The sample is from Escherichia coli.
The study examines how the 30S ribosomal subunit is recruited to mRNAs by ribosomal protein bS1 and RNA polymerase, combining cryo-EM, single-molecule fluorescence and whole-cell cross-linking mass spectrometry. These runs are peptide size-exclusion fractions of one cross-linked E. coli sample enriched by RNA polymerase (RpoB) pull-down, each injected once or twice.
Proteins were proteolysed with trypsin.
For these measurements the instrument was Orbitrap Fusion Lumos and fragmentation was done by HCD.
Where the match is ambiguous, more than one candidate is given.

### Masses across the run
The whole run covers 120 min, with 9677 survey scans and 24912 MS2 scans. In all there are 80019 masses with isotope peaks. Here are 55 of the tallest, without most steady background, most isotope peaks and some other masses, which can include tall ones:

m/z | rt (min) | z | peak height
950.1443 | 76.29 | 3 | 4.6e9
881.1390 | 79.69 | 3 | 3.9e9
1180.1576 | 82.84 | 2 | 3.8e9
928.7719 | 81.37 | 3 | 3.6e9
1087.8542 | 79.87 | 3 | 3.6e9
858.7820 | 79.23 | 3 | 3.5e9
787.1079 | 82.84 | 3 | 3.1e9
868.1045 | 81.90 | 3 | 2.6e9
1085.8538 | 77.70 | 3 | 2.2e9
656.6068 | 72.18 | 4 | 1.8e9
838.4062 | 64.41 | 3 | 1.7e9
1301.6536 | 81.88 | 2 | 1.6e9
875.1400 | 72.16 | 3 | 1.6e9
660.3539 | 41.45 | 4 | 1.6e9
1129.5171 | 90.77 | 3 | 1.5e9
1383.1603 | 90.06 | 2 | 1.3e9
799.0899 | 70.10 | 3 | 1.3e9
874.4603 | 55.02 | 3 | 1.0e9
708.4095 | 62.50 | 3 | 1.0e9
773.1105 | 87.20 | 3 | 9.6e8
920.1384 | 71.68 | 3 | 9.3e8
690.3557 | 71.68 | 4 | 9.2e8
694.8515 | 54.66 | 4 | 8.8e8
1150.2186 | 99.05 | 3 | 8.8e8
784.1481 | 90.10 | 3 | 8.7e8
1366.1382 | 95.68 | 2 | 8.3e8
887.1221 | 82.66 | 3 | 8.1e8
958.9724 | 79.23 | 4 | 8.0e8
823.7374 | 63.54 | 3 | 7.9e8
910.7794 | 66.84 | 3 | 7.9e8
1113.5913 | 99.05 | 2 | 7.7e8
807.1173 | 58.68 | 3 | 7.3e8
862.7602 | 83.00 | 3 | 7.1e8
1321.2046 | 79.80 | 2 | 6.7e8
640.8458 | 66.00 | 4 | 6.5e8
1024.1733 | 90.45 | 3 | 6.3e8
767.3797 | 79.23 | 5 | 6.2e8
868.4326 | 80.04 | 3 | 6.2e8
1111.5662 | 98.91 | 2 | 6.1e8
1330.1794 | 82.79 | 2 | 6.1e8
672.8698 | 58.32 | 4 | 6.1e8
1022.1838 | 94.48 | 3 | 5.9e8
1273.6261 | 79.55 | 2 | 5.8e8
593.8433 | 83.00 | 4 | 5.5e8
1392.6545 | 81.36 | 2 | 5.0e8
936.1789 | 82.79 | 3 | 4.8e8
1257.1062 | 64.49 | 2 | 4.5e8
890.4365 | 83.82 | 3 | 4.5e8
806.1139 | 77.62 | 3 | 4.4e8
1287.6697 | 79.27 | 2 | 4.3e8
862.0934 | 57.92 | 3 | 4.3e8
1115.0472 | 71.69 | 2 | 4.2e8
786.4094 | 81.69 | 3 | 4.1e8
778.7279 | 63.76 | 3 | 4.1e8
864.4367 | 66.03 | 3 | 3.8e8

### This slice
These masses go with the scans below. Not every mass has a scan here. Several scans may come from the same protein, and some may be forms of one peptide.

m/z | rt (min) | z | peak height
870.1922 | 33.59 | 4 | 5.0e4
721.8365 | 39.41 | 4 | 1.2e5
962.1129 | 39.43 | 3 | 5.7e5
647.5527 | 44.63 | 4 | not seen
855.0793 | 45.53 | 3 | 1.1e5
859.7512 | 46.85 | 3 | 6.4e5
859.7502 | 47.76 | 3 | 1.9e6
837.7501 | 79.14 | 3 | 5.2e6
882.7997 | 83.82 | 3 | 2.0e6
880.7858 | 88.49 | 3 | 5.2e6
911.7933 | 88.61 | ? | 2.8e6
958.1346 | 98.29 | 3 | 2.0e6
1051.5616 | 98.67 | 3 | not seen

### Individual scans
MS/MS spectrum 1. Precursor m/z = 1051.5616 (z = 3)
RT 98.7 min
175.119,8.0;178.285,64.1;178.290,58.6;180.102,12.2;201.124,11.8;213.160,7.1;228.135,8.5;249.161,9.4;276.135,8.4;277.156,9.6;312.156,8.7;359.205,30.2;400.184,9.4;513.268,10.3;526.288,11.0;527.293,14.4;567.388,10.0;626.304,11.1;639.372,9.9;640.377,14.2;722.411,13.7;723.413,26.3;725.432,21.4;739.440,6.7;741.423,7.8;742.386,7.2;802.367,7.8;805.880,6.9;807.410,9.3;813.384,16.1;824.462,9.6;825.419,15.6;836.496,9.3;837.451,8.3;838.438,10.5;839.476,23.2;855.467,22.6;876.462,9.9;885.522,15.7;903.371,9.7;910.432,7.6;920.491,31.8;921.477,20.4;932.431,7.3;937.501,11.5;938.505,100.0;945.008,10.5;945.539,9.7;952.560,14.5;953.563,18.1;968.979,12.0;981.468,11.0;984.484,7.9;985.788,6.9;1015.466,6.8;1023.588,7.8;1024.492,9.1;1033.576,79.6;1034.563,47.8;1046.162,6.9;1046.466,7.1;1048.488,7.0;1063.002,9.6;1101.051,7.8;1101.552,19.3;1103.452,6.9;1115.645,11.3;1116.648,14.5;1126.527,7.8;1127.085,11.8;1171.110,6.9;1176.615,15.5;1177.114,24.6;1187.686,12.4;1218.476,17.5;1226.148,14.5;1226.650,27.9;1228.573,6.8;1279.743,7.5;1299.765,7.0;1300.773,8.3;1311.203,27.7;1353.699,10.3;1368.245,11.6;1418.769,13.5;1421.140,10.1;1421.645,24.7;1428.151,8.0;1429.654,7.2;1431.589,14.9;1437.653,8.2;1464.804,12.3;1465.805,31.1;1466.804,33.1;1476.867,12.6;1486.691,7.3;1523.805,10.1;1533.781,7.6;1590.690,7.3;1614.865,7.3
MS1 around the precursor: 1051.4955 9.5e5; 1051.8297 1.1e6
Peptide: STQTLGLVVTNTLYHGIYFSELLFHAAR at M+1, 90%
From: HTH-type transcriptional regulator AscG (ascG, P24242)
What each peak is:
| m/z | ion |
|---|---|
| 1226.65 | y21(2+) isotope |
| 1311.20 | y23(2+) |
| 1177.11 | y20(2+) isotope |
| 1176.62 | y20(2+) |
| 1226.15 | y21(2+) |
| 1127.09 | y19(2+) |
| 1353.70 | y11 |
| 513.27 | b5-H2O |
| 1523.81 | y13 |
| 400.18 | b4-H2O |
| 175.12 | y1 |

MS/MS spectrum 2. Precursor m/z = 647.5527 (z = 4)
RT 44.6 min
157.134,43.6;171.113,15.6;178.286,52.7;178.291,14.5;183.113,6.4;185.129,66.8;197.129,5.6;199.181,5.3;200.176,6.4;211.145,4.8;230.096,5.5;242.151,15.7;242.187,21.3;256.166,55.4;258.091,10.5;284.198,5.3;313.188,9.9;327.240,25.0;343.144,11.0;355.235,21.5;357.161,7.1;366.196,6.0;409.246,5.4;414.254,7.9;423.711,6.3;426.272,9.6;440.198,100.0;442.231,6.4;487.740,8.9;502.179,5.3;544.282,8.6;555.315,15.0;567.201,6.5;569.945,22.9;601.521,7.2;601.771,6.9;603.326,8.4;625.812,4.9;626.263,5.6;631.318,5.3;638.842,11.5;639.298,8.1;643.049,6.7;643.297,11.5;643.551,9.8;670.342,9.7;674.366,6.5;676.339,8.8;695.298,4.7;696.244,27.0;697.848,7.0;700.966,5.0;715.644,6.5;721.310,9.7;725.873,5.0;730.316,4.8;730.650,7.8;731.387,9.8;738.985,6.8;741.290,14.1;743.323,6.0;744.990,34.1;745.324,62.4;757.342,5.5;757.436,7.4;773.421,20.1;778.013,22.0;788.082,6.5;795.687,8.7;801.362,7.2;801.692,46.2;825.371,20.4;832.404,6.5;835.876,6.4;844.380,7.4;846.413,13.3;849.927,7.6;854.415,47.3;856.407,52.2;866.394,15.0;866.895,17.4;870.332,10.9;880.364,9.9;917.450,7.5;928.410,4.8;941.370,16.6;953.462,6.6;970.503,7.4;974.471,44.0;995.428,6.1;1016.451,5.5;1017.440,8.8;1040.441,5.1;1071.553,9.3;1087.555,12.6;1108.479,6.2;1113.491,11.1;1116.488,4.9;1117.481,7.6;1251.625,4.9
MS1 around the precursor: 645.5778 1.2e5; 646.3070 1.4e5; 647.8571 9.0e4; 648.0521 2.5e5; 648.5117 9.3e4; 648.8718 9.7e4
Peptide: IAAVAEDGEPC[+57.0215]VTYIGADGAGHYVK with an aluminium ion in place of three protons (+23.958 Da) (unlocalised), 90%
From: 6-phosphogluconate dehydrogenase, decarboxylating (gnd, P00350)
What each peak is:
| m/z | ion |
|---|---|
| 185.13 | b2 |
| 745.32 | y21(3+) isotope |
| 256.17 | b3 |
| 854.42 | y16(2+) |
| 801.69 | y23(3+) |
| 974.47 | y10 |
| 157.13 | a2 |
| 744.99 | y21(3+) |
| 327.24 | a4 |
| 569.95 | y16(3+) |
| 778.01 | y22(3+) |
| 355.24 | b4 |
| 825.37 | y24(3+) |
| 242.15 | int AAV |
| 171.11 | int AV |
| 555.32 | b6 |
| 846.41 | y8 |
| 1087.56 | y11 |
| 643.30 | precursor-NH3(4+) |
| 258.09 | int PC[+57.0215] |
| 313.19 | int AAVA |
| 880.36 | b9 |
| 731.39 | y7 |
| 643.55 | precursor-NH3(4+) isotope |
| 670.34 | b7 |
| 721.31 | y20(3+) |
| 426.27 | b5 |
| 487.74 | y10(2+) |
| 676.34 | y13(2+) |
| 544.28 | y11(2+) |
| 603.33 | y5 |
| 917.45 | y9 |
| 601.52 | y23(4+) |
| 357.16 | int PC[+57.0215]V |
| 601.77 | y23(4+) isotope |
| 643.05 | precursor-H2O(4+) |
| 674.37 | y6 |
| 423.71 | y8(2+) |
| 366.20 | y7(2+) |
| 230.10 | int PC[+57.0215]-CO |
| 409.25 | y3 |
| 725.87 | y14(2+) |
| 625.81 | y12(2+) |

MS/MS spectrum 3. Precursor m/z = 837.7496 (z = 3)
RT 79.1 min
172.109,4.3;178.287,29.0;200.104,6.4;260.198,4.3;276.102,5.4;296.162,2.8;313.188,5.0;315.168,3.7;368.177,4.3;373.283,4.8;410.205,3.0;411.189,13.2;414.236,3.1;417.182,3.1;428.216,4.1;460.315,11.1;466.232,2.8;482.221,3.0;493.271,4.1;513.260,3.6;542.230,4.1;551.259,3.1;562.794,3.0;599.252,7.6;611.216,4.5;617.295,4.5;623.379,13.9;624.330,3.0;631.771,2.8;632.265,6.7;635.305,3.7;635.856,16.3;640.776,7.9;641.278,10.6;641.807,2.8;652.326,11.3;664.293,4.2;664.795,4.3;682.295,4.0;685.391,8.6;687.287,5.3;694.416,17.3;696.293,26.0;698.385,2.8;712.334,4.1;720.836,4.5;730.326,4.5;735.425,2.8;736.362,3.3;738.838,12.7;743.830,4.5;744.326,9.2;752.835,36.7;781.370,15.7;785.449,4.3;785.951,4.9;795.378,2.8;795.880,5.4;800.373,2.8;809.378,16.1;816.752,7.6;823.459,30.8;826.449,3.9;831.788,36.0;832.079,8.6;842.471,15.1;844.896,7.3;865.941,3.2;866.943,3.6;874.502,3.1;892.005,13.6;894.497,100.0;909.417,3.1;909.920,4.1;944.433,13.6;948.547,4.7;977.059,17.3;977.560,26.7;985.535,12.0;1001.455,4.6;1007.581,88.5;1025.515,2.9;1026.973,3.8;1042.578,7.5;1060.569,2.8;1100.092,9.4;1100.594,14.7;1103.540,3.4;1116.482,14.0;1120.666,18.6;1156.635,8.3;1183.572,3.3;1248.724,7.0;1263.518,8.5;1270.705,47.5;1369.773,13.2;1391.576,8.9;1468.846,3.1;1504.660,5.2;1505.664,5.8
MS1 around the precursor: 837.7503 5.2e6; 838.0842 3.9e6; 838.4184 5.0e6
Peptide: MVHNGIEYGDM[+15.9949]QLIAEAYSLLK, 99%
From: 6-phosphogluconate dehydrogenase, decarboxylating (gnd, P00350)
What each peak is:
| m/z | ion |
|---|---|
| 894.50 | y8 |
| 1007.58 | y9 |
| 752.84 | b13(2+) |
| 823.46 | y7 |
| 696.29 | b12(2+) |
| 1120.67 | y10 |
| 694.42 | y6 |
| 809.38 | b14(2+) |
| 781.37 | b7 |
| 1116.48 | b10 |
| 623.38 | y5 |
| 944.43 | b8 |
| 652.33 | b6 |
| 460.32 | y4 |
| 744.33 | b13-NH3(2+) |
| 1391.58 | b12 |
| 832.08 | precursor-NH3(3+) |
| 1263.52 | b11 |
| 844.90 | b15(2+) |
| 1248.72 | y11 |
| 632.27 | b11(2+) |
| 1505.66 | b13 isotope |
| 276.10 | int M[+15.9949]Q |
| 687.29 | b12-H2O(2+) |
| 1504.66 | b13 |
| 373.28 | y3 |
| 1001.46 | b9 |
| 743.83 | b13-H2O(2+) |
| 260.20 | y2 |
| 368.18 | b3 |
| 909.92 | b16(2+) isotope |
| 635.31 | b6-NH3 |
| 865.94 | y15(2+) |
| 909.42 | b16(2+) |
| 624.33 | a6 |
| 482.22 | b4 |
| 800.37 | b14-H2O(2+) |
| 698.39 | y12(2+) |

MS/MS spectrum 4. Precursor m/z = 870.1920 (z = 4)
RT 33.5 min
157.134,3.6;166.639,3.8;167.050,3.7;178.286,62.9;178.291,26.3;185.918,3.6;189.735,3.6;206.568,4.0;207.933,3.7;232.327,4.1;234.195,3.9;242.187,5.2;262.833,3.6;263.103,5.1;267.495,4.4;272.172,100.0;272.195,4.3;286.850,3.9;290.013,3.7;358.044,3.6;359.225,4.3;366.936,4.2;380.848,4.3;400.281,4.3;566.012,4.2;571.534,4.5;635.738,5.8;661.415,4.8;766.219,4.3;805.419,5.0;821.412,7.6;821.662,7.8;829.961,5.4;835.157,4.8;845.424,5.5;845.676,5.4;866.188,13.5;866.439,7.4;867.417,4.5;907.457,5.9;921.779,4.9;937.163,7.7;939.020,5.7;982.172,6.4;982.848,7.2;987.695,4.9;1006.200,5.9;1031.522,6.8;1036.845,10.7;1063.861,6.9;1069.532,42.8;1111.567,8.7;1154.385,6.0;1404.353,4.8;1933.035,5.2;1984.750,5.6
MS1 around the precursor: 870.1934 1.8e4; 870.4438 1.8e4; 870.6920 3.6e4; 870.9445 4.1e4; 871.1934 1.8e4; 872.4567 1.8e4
Peptide: not identified

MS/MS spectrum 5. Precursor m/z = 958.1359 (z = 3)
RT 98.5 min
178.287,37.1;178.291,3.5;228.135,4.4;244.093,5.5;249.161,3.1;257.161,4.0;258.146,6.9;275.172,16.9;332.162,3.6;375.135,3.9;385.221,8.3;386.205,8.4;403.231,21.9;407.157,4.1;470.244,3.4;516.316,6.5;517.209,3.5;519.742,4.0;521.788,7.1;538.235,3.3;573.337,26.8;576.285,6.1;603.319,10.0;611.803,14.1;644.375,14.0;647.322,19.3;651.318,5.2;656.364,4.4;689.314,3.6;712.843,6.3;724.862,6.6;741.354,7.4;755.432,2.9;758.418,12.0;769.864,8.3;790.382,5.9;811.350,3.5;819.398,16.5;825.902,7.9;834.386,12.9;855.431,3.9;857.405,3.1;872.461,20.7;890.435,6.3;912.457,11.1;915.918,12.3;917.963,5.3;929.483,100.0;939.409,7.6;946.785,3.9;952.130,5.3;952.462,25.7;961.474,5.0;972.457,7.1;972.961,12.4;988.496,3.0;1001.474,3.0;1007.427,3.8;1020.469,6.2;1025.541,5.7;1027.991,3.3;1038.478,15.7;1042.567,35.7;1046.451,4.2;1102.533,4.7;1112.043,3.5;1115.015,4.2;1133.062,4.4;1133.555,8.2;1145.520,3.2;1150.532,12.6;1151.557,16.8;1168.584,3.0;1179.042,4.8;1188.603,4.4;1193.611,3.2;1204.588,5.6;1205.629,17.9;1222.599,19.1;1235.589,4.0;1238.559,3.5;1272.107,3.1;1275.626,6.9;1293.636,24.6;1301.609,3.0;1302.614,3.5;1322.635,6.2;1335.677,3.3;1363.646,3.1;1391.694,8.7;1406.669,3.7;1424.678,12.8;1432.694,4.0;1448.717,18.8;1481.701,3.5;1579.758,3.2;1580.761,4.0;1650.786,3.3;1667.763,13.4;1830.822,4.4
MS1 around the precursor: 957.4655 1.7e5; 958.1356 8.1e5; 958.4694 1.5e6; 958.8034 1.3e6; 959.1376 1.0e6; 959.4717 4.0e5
Peptide: YSVGMLC[+57.0215]QVLAAMGGEYLGNNAGLQQK, 99%
From: Uncharacterized protein YffS (yffS, P76550)
What each peak is:
| m/z | ion |
|---|---|
| 929.48 | y9 |
| 1042.57 | y10 |
| 573.34 | y5 |
| 952.46 | precursor-NH3(3+) |
| 1293.64 | b12 |
| 403.23 | y3 |
| 872.46 | y8 |
| 1222.60 | b11 |
| 1448.72 | y14 |
| 1205.63 | y11 |
| 275.17 | y2 |
| 1151.56 | b10 |
| 1038.48 | b9 |
| 644.38 | y6 |
| 1667.76 | b16 |
| 1424.68 | b13 |
| 758.42 | y7 |
| 912.46 | y9-NH3 |
| 603.32 | y11(2+) |
| 1391.69 | y13 |
| 386.21 | y3-NH3 |
| 385.22 | y3-H2O |
| 1133.56 | b10-H2O |
| 825.90 | y16(2+) |
| 939.41 | b8 |
| 521.79 | y10(2+) |
| 258.15 | y2-NH3 |
| 1275.63 | b12-H2O |
| 724.86 | y14(2+) |
| 516.32 | y4 |
| 1020.47 | b9-H2O |
| 790.38 | y15(2+) |
| 1025.54 | y10-NH3 |
| 1204.59 | b11-H2O |
| 244.09 | int GGE |
| 952.13 | precursor-H2O(3+) |
| 917.96 | y18(2+) |
| 651.32 | b6 |
| 1102.53 | y21-H2O(2+) |
| 228.14 | int QV |
| 1188.60 | y11-NH3 |
| 1830.82 | b17 |
| 407.16 | int GGEY |
| 1580.76 | y15 isotope |
| 257.16 | y2-H2O |
| 855.43 | y8-NH3 |
| 375.14 | int MGGE |
| 1406.67 | b13-H2O |
| 332.16 | b3-H2O |
| 811.35 | b7 |
| 1481.70 | b14 |
| 538.24 | b5 |
| 1650.79 | y16 |
| 1579.76 | y15 |

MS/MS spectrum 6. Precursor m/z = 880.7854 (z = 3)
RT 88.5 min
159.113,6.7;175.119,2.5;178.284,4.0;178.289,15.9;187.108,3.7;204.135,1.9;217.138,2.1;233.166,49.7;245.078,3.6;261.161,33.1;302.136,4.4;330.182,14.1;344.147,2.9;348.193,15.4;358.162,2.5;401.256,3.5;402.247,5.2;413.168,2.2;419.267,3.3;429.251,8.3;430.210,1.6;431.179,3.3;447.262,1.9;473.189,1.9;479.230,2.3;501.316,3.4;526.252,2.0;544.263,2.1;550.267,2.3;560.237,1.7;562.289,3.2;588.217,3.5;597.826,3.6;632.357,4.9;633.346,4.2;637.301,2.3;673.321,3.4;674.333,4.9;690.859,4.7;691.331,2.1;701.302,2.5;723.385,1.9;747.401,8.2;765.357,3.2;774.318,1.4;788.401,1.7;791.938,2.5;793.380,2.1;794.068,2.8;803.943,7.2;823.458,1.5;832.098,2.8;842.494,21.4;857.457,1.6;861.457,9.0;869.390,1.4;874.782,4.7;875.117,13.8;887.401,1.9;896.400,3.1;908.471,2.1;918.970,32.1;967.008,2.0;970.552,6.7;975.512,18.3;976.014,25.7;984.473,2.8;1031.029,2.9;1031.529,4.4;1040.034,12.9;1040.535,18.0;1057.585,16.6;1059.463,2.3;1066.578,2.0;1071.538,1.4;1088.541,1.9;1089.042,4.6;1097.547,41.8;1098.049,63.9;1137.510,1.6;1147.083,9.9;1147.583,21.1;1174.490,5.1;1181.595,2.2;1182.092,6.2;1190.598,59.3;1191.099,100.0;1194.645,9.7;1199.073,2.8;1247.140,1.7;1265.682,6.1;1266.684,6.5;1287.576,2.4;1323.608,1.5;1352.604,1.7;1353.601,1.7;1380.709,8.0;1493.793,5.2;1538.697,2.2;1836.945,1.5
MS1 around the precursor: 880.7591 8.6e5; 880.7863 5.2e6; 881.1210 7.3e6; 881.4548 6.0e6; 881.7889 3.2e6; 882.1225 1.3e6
Peptide: FLSVDEIDDIIDAHSQPIMVLNR, 99%
From: HTH-type transcriptional regulator AscG (ascG, P24242)
What each peak is:
| m/z | ion |
|---|---|
| 1191.10 | y21(2+) isotope |
| 1098.05 | y19(2+) isotope |
| 1190.60 | y21(2+) |
| 233.17 | a2 |
| 1097.55 | y19(2+) |
| 261.16 | b2 |
| 918.97 | y16(2+) |
| 976.01 | y17(2+) isotope |
| 842.49 | y7 |
| 1147.58 | y20(2+) isotope |
| 975.51 | y17(2+) |
| 1040.54 | y18(2+) isotope |
| 1057.59 | y9 |
| 348.19 | b3 |
| 330.18 | b3-H2O |
| 875.12 | precursor-NH3(3+) |
| 1040.03 | y18(2+) |
| 1147.08 | y20(2+) |
| 1194.65 | y10 |
| 861.46 | y15(2+) |
| 429.25 | b4-H2O |
| 747.40 | y13(2+) |
| 1380.71 | y12 |
| 803.94 | y14(2+) |
| 159.11 | int SV-CO |
| 970.55 | y8 |
| 1266.68 | y11 isotope |
| 1182.09 | y21-NH3(2+) |
| 1265.68 | y11 |
| 1493.79 | y13 |
| 402.25 | y3 |
| 632.36 | y5 |
| 690.86 | y12(2+) |
| 874.78 | precursor-H2O(3+) |
| 1089.04 | y19-NH3(2+) |
| 1031.53 | y18-NH3(2+) |
| 302.14 | int SVD |
| 633.35 | y11(2+) |
| 187.11 | int SV |
| 597.83 | y10(2+) |
| 245.08 | int DE |
| 673.32 | b6-H2O |
| 501.32 | y4 |
| 431.18 | int SVDE |
| 419.27 | a4 |
| 562.29 | b5 |
| 344.15 | int VDE |
| 1031.03 | y18-H2O(2+) |
| 794.07 | y21(3+) |
| 175.12 | y1 |
| 358.16 | int DEI |
| 1181.60 | y21-H2O(2+) |
| 691.33 | b6 |
| 967.01 | y17-NH3(2+) |
| 473.19 | int DEID |
| 1088.54 | y19-H2O(2+) |
| 447.26 | b4 |
| 1247.14 | y22(2+) |
| 1836.95 | y16 |
Looks chimeric with: MIPFNAPPVVGTELDYMQSAMGSGK, 3+, precursor 880.76. Ions: y2 204.14, y5 479.23, y6 550.27, y7 637.30, b6 674.33, y8 765.36, y9 896.40, y10 1059.46, b10 1066.58, y11 1174.49, y12 1287.58

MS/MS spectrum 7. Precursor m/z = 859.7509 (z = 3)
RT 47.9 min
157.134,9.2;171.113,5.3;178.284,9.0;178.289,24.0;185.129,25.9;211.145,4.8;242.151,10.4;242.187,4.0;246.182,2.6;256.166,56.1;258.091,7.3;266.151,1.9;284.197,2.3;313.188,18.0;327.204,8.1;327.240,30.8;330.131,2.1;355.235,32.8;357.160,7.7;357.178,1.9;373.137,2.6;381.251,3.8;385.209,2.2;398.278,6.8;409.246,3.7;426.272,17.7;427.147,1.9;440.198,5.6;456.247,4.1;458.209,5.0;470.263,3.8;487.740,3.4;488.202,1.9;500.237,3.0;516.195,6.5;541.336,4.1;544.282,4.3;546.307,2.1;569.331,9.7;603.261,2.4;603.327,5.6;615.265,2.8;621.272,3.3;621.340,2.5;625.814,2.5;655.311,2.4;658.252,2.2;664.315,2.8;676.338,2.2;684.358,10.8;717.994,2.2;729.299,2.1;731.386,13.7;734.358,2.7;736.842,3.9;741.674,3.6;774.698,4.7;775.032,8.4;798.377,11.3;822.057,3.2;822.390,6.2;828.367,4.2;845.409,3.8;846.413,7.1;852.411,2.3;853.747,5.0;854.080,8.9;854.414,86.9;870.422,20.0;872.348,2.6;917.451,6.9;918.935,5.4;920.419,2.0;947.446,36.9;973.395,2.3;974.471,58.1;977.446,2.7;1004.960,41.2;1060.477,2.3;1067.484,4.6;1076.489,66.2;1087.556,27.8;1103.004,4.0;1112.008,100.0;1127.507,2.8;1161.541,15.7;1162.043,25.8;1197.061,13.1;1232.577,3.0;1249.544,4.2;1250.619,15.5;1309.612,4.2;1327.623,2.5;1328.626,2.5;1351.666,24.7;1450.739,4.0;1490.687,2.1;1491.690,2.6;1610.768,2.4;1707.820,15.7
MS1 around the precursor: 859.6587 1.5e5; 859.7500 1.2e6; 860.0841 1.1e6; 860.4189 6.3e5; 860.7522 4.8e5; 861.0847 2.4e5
Relative to scan 2, this peptide measures about 9.95 Da lighter. Shared peaks include that scan's y9, y10, y10(2+), y11, y11(2+), y12(2+), y13(2+) and y16(2+). Moved by the same mass, divided by the ion's charge: scan 2's b9 to 870.42, y22(3+) to 774.70, y23(3+) to 798.38, y24(3+) to 822.06.
Peptide: IAAVAE[+14.0157]DGEPC[+57.0215]VTYIGADGAGHYVK, 90%
From: 6-phosphogluconate dehydrogenase, decarboxylating (gnd, P00350)
What each peak is:
| m/z | ion |
|---|---|
| 1112.01 | y21(2+) |
| 854.41 | y16(2+) |
| 1076.49 | y20(2+) |
| 974.47 | y10 |
| 256.17 | b3 |
| 1004.96 | y19(2+) |
| 947.45 | y18(2+) |
| 355.24 | b4 |
| 327.24 | a4 |
| 1087.56 | y11 |
| 185.13 | b2 |
| 1162.04 | y22(2+) isotope |
| 1351.67 | y13 |
| 870.42 | b9 |
| 313.19 | int AAVA |
| 426.27 | b5 |
| 1707.82 | y16 |
| 1161.54 | y22(2+) |
| 1250.62 | y12 |
| 731.39 | y7 |
| 1197.06 | y23(2+) |
| 798.38 | y23(3+) |
| 684.36 | b7 |
| 242.15 | int AAV |
| 569.33 | b6 |
| 157.13 | a2 |
| 854.08 | precursor-NH3(3+) |
| 775.03 | y22(3+) isotope |
| 357.16 | int PC[+57.0215]V |
| 258.09 | int PC[+57.0215] |
| 846.41 | y8 |
| 917.45 | y9 |
| 398.28 | a5 |
| 822.39 | y24(3+) isotope |
| 603.33 | y5 |
| 918.94 | y17(2+) |
| 171.11 | int AV |
| 458.21 | int PC[+57.0215]VT |
| 853.75 | precursor-H2O(3+) |
| 774.70 | y22(3+) |
| 1067.48 | y20-H2O(2+) |
| 544.28 | y11(2+) |
| 1309.61 | b13-H2O |
| 541.34 | a6 |
| 1450.74 | y14 |
| 1103.00 | y21-H2O(2+) |
| 845.41 | y16-H2O(2+) |
| 409.25 | y3 |
| 487.74 | y10(2+) |
| 621.27 | int PC[+57.0215]VTY |
| 822.06 | y24(3+) |
| 1232.58 | y24(2+) |
| 1127.51 | b11 |
| 734.36 | int PC[+57.0215]VTYI |
| 246.18 | y2 |
| 1491.69 | b14 isotope |
| 1328.63 | b13 isotope |
| 1327.62 | b13 |
| 625.81 | y12(2+) |
| 1610.77 | y15 |
| 852.41 | b9-H2O |
| 385.21 | int AVAE[+14.0157] |
| 676.34 | y13(2+) |
| 1490.69 | b14 |
| 330.13 | int AE[+14.0157]D |
| 546.31 | y4 |
| 357.18 | int IGAD |

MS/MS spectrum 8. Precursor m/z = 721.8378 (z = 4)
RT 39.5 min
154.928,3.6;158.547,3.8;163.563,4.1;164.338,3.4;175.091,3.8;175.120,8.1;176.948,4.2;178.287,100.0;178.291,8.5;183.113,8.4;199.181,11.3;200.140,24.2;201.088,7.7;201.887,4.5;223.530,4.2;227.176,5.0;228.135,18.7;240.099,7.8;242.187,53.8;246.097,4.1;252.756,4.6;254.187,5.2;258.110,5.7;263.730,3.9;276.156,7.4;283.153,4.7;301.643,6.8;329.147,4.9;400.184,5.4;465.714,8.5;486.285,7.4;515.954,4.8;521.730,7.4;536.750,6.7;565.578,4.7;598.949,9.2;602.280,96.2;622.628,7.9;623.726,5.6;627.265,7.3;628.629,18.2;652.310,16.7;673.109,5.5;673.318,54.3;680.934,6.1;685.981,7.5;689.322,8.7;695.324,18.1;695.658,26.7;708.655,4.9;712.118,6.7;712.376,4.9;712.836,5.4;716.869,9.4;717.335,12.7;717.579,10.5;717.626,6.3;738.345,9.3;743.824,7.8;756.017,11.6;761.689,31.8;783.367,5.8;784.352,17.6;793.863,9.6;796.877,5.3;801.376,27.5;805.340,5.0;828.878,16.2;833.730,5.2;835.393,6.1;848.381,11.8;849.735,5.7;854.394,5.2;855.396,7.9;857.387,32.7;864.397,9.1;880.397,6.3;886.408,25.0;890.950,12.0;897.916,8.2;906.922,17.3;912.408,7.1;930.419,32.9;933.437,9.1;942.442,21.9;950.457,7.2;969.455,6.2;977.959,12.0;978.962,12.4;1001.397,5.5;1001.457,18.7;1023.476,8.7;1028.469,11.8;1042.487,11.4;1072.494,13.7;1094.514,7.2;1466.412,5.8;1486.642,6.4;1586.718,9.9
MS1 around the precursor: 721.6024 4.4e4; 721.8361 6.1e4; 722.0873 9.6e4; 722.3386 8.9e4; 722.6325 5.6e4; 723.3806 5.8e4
Peptide: QVPAEAEEMGGEKVEEVAAEQAPNDEK, 90%
From: Uncharacterized protein YffS (yffS, P76550)
What each peak is:
| m/z | ion |
|---|---|
| 602.28 | y5 |
| 673.32 | y6 |
| 930.42 | y8 |
| 857.39 | b16(2+) |
| 801.38 | y7 |
| 886.41 | y25(3+) |
| 200.14 | a2 |
| 942.44 | b18(2+) |
| 228.14 | b2 |
| 1001.46 | y9 |
| 784.35 | y7-NH3 |
| 906.92 | b17(2+) |
| 1072.49 | y10 |
| 717.34 | precursor-H2O(4+) |
| 977.96 | b19(2+) |
| 848.38 | b16-H2O(2+) |
| 1042.49 | b20(2+) |
| 717.58 | precursor-NH3(4+) |
| 933.44 | b18-H2O(2+) |
| 465.71 | y8(2+) |
| 897.92 | b17-H2O(2+) |
| 240.10 | int EQ-H2O |
| 201.09 | int AE |
| 276.16 | y2 |
| 627.27 | int PAEAEE |
| 950.46 | y18(2+) |
| 912.41 | y8-H2O |
| 301.64 | y5(2+) |
| 536.75 | y10(2+) |
| 969.46 | b19-NH3(2+) |
| 783.37 | y7-H2O |
| 258.11 | int EQ |
| 400.18 | int AAEQ |
| 854.39 | b8 |
| 329.15 | int AEQ |

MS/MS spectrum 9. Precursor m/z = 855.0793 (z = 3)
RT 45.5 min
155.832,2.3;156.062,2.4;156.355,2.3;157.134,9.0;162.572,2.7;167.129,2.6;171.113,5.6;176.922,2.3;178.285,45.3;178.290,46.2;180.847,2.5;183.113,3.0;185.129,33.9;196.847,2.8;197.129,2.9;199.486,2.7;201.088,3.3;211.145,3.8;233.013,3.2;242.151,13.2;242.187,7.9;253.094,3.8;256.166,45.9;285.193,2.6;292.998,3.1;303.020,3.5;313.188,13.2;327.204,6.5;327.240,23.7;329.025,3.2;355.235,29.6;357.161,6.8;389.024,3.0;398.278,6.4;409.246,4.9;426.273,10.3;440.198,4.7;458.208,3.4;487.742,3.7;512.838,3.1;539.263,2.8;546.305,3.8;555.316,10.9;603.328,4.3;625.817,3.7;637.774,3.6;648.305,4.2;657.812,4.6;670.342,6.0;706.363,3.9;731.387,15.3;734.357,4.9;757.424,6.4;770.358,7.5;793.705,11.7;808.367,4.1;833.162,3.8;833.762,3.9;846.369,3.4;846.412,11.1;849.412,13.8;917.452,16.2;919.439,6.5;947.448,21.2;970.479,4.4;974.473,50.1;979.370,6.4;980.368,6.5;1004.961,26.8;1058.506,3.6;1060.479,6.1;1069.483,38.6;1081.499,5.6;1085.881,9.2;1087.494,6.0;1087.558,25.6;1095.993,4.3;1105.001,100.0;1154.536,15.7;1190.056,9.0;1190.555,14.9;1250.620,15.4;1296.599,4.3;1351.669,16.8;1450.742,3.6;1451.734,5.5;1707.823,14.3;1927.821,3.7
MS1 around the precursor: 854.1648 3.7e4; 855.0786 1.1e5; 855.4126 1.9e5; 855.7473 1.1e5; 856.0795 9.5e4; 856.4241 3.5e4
Compared with scan 7, the neutral mass is about 14.01 Da lighter. The peaks in common include scan 7's y11, y12, y12(2+), y13, y14, y16, y18(2+) and y19(2+). Moved by the same mass, divided by the ion's charge: scan 7's b6 to 555.32, b7 to 670.34, y20(2+) to 1069.48, y21(2+) to 1105.00, y22(2+) to 1154.54.
Peptide: IAAVAEDGEPC[+57.0215]VTYIGADGAGHYVK, 99%
From: 6-phosphogluconate dehydrogenase, decarboxylating (gnd, P00350)
What each peak is:
| m/z | ion |
|---|---|
| 1105.00 | y21(2+) |
| 974.47 | y10 |
| 256.17 | b3 |
| 1069.48 | y20(2+) |
| 185.13 | b2 |
| 355.24 | b4 |
| 1004.96 | y19(2+) |
| 1087.56 | y11 |
| 327.24 | a4 |
| 947.45 | y18(2+) |
| 1351.67 | y13 |
| 917.45 | y9 |
| 1154.54 | y22(2+) |
| 1250.62 | y12 |
| 731.39 | y7 |
| 1190.56 | y23(2+) isotope |
| 1707.82 | y16 |
| 849.41 | precursor-NH3(3+) |
| 313.19 | int AAVA |
| 242.15 | int AAV |
| 793.71 | y23(3+) |
| 846.41 | y8 |
| 555.32 | b6 |
| 426.27 | b5 |
| 157.13 | a2 |
| 1190.06 | y23(2+) |
| 357.16 | int PC[+57.0215]V |
| 398.28 | a5 |
| 1060.48 | y20-H2O(2+) |
| 670.34 | b7 |
| 171.11 | int AV |
| 1451.73 | y14 isotope |
| 734.36 | int PC[+57.0215]VTYI |
| 409.25 | y3 |
| 1095.99 | y21-H2O(2+) |
| 603.33 | y5 |
| 546.31 | y4 |
| 487.74 | y10(2+) |
| 625.82 | y12(2+) |
| 1450.74 | y14 |
| 458.21 | int PC[+57.0215]VT |
| 201.09 | int AE |

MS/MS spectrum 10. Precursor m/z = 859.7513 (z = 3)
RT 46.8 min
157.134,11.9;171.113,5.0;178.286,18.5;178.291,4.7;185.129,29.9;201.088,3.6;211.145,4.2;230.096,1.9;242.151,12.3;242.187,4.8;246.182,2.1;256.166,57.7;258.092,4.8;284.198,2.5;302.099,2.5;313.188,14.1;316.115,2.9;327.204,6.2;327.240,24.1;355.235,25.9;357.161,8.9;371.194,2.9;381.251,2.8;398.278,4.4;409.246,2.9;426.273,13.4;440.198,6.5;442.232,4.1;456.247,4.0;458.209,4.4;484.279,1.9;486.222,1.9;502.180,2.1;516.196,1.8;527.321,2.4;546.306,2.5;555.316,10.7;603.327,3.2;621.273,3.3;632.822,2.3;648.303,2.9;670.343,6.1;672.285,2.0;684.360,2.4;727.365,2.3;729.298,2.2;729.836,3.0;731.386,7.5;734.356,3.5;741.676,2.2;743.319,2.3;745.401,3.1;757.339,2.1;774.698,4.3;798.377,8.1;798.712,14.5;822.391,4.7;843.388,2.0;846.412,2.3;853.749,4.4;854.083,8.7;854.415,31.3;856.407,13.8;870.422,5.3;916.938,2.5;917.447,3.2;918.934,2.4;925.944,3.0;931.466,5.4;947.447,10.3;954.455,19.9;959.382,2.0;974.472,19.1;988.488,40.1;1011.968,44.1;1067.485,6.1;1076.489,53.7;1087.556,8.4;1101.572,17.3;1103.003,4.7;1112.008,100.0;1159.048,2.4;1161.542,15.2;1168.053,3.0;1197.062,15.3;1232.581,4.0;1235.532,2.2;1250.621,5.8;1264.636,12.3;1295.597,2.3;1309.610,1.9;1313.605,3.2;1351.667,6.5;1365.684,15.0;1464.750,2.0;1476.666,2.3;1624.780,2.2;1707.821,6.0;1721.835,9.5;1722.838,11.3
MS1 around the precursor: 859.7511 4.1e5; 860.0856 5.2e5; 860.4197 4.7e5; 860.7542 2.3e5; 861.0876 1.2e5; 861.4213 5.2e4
Peptide: unidentified

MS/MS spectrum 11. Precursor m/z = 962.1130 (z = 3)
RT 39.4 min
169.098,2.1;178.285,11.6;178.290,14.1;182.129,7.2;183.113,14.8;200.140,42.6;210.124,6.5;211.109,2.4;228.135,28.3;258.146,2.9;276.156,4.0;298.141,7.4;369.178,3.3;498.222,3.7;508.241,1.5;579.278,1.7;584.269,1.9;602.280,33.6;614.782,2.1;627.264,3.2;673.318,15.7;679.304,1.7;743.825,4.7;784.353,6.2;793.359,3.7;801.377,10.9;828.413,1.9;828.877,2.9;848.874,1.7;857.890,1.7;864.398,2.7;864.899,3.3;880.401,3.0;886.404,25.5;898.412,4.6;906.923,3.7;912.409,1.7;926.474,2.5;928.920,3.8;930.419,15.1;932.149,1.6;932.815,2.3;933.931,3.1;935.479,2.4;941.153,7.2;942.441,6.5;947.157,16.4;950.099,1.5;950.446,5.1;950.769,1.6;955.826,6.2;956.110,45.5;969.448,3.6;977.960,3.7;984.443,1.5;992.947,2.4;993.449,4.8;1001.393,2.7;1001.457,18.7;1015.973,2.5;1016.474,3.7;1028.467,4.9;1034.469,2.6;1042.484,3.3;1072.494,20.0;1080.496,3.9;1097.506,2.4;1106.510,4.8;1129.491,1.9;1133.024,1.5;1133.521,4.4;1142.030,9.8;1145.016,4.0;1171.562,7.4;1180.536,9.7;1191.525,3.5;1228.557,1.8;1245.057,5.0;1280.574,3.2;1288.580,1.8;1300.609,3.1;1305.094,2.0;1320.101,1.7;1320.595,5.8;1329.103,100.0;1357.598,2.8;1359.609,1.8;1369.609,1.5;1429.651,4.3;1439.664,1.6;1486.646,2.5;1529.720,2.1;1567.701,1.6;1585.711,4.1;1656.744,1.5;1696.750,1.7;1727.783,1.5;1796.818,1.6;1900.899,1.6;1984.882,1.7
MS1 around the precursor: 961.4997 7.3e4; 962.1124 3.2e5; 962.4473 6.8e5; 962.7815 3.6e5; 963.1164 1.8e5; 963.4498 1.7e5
The same neutral mass as scan 8, at another charge and at about the same time. The peaks in common include scan 8's y5, y6, y7, y8, y9, y10, y18(2+) and y25(3+).
Peptide: QVPAEAEEMGGEKVEEVAAEQAPNDEK, 99%
From: Uncharacterized protein YffS (yffS, P76550)
What each peak is:
| m/z | ion |
|---|---|
| 1329.10 | y25(2+) |
| 956.11 | precursor-H2O(3+) |
| 200.14 | a2 |
| 602.28 | y5 |
| 228.14 | b2 |
| 886.40 | y25(3+) |
| 1072.49 | y10 |
| 1001.46 | y9 |
| 673.32 | y6 |
| 930.42 | y8 |
| 801.38 | y7 |
| 1142.03 | b22(2+) |
| 1180.54 | y22(2+) |
| 1171.56 | y11 |
| 298.14 | int PAE |
| 210.12 | b2-H2O |
| 942.44 | b18(2+) |
| 784.35 | y7-NH3 |
| 1320.60 | y25-NH3(2+) |
| 950.45 | y18(2+) |
| 1245.06 | y23(2+) |
| 1106.51 | b21(2+) |
| 898.41 | b17-NH3(2+) |
| 1133.52 | b22-NH3(2+) |
| 1429.65 | y13 |
| 1145.02 | y21(2+) |
| 276.16 | y2 |
| 1080.50 | y20(2+) |
| 906.92 | b17(2+) |
| 1016.47 | y19(2+) isotope |
| 977.96 | b19(2+) |
| 498.22 | int PAEAE |
| 969.45 | b19-NH3(2+) |
| 369.18 | int PAEA |
| 1042.48 | b20(2+) |
| 1280.57 | y24(2+) |
| 627.26 | int PAEAEE |
| 933.93 | b18-NH3(2+) |
| 1300.61 | y12 |
| 258.15 | y2-H2O |
| 1015.97 | y19(2+) |
| 1097.51 | b21-H2O(2+) |
| 211.11 | b2-NH3 |
| 169.10 | int PA |
| 1305.09 | b25(2+) |
| 584.27 | y5-H2O |
| 848.87 | b16-NH3(2+) |
| 912.41 | y8-H2O |
| 579.28 | b6-NH3 |
| 1696.75 | b16-NH3 |
| 1320.10 | y25-H2O(2+) |
| 1567.70 | b15-NH3 |
| 508.24 | b5-NH3 |
| 1369.61 | b26(2+) |
| 1133.02 | b22-H2O(2+) |

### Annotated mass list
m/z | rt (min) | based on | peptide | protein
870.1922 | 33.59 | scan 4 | unassigned | -
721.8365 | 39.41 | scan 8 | QVPAEAEEMGGEKVEEVAAEQAPNDEK | yffS
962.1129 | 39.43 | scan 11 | QVPAEAEEMGGEKVEEVAAEQAPNDEK | yffS
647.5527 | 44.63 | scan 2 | IAAVAEDGEPC[+57.0215]VTYIGADGAGHYVK with an aluminium ion in place of three protons (+23.958 Da) (unlocalised) | gnd
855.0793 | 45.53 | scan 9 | IAAVAEDGEPC[+57.0215]VTYIGADGAGHYVK | gnd
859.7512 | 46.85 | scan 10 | unassigned | -
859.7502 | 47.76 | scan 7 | IAAVAE[+14.0157]DGEPC[+57.0215]VTYIGADGAGHYVK | gnd
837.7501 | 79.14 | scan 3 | MVHNGIEYGDM[+15.9949]QLIAEAYSLLK | gnd
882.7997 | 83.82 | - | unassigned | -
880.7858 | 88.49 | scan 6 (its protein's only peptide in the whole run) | FLSVDEIDDIIDAHSQPIMVLNR | ascG (rests on one peptide)
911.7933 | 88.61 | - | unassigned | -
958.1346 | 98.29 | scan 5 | YSVGMLC[+57.0215]QVLAAMGGEYLGNNAGLQQK | yffS
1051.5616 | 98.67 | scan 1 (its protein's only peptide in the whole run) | STQTLGLVVTNTLYHGIYFSELLFHAAR at M+1 | ascG (rests on one peptide)

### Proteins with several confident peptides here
- Scans 1 and 6: 2 peptides of HTH-type transcriptional regulator AscG (ascG, P24242). These scans cover residues 58-85 and 127-149 of its 336 residues.
- Scans 2, 3, 7 and 9: 2 peptides of 6-phosphogluconate dehydrogenase, decarboxylating (gnd, P00350). These scans cover residues 159-205 of its 468 residues.
- Scans 5, 8 and 11: 2 peptides of Uncharacterized protein YffS (yffS, P76550). These scans cover residues 131-157 and 172-198 of its 269 residues.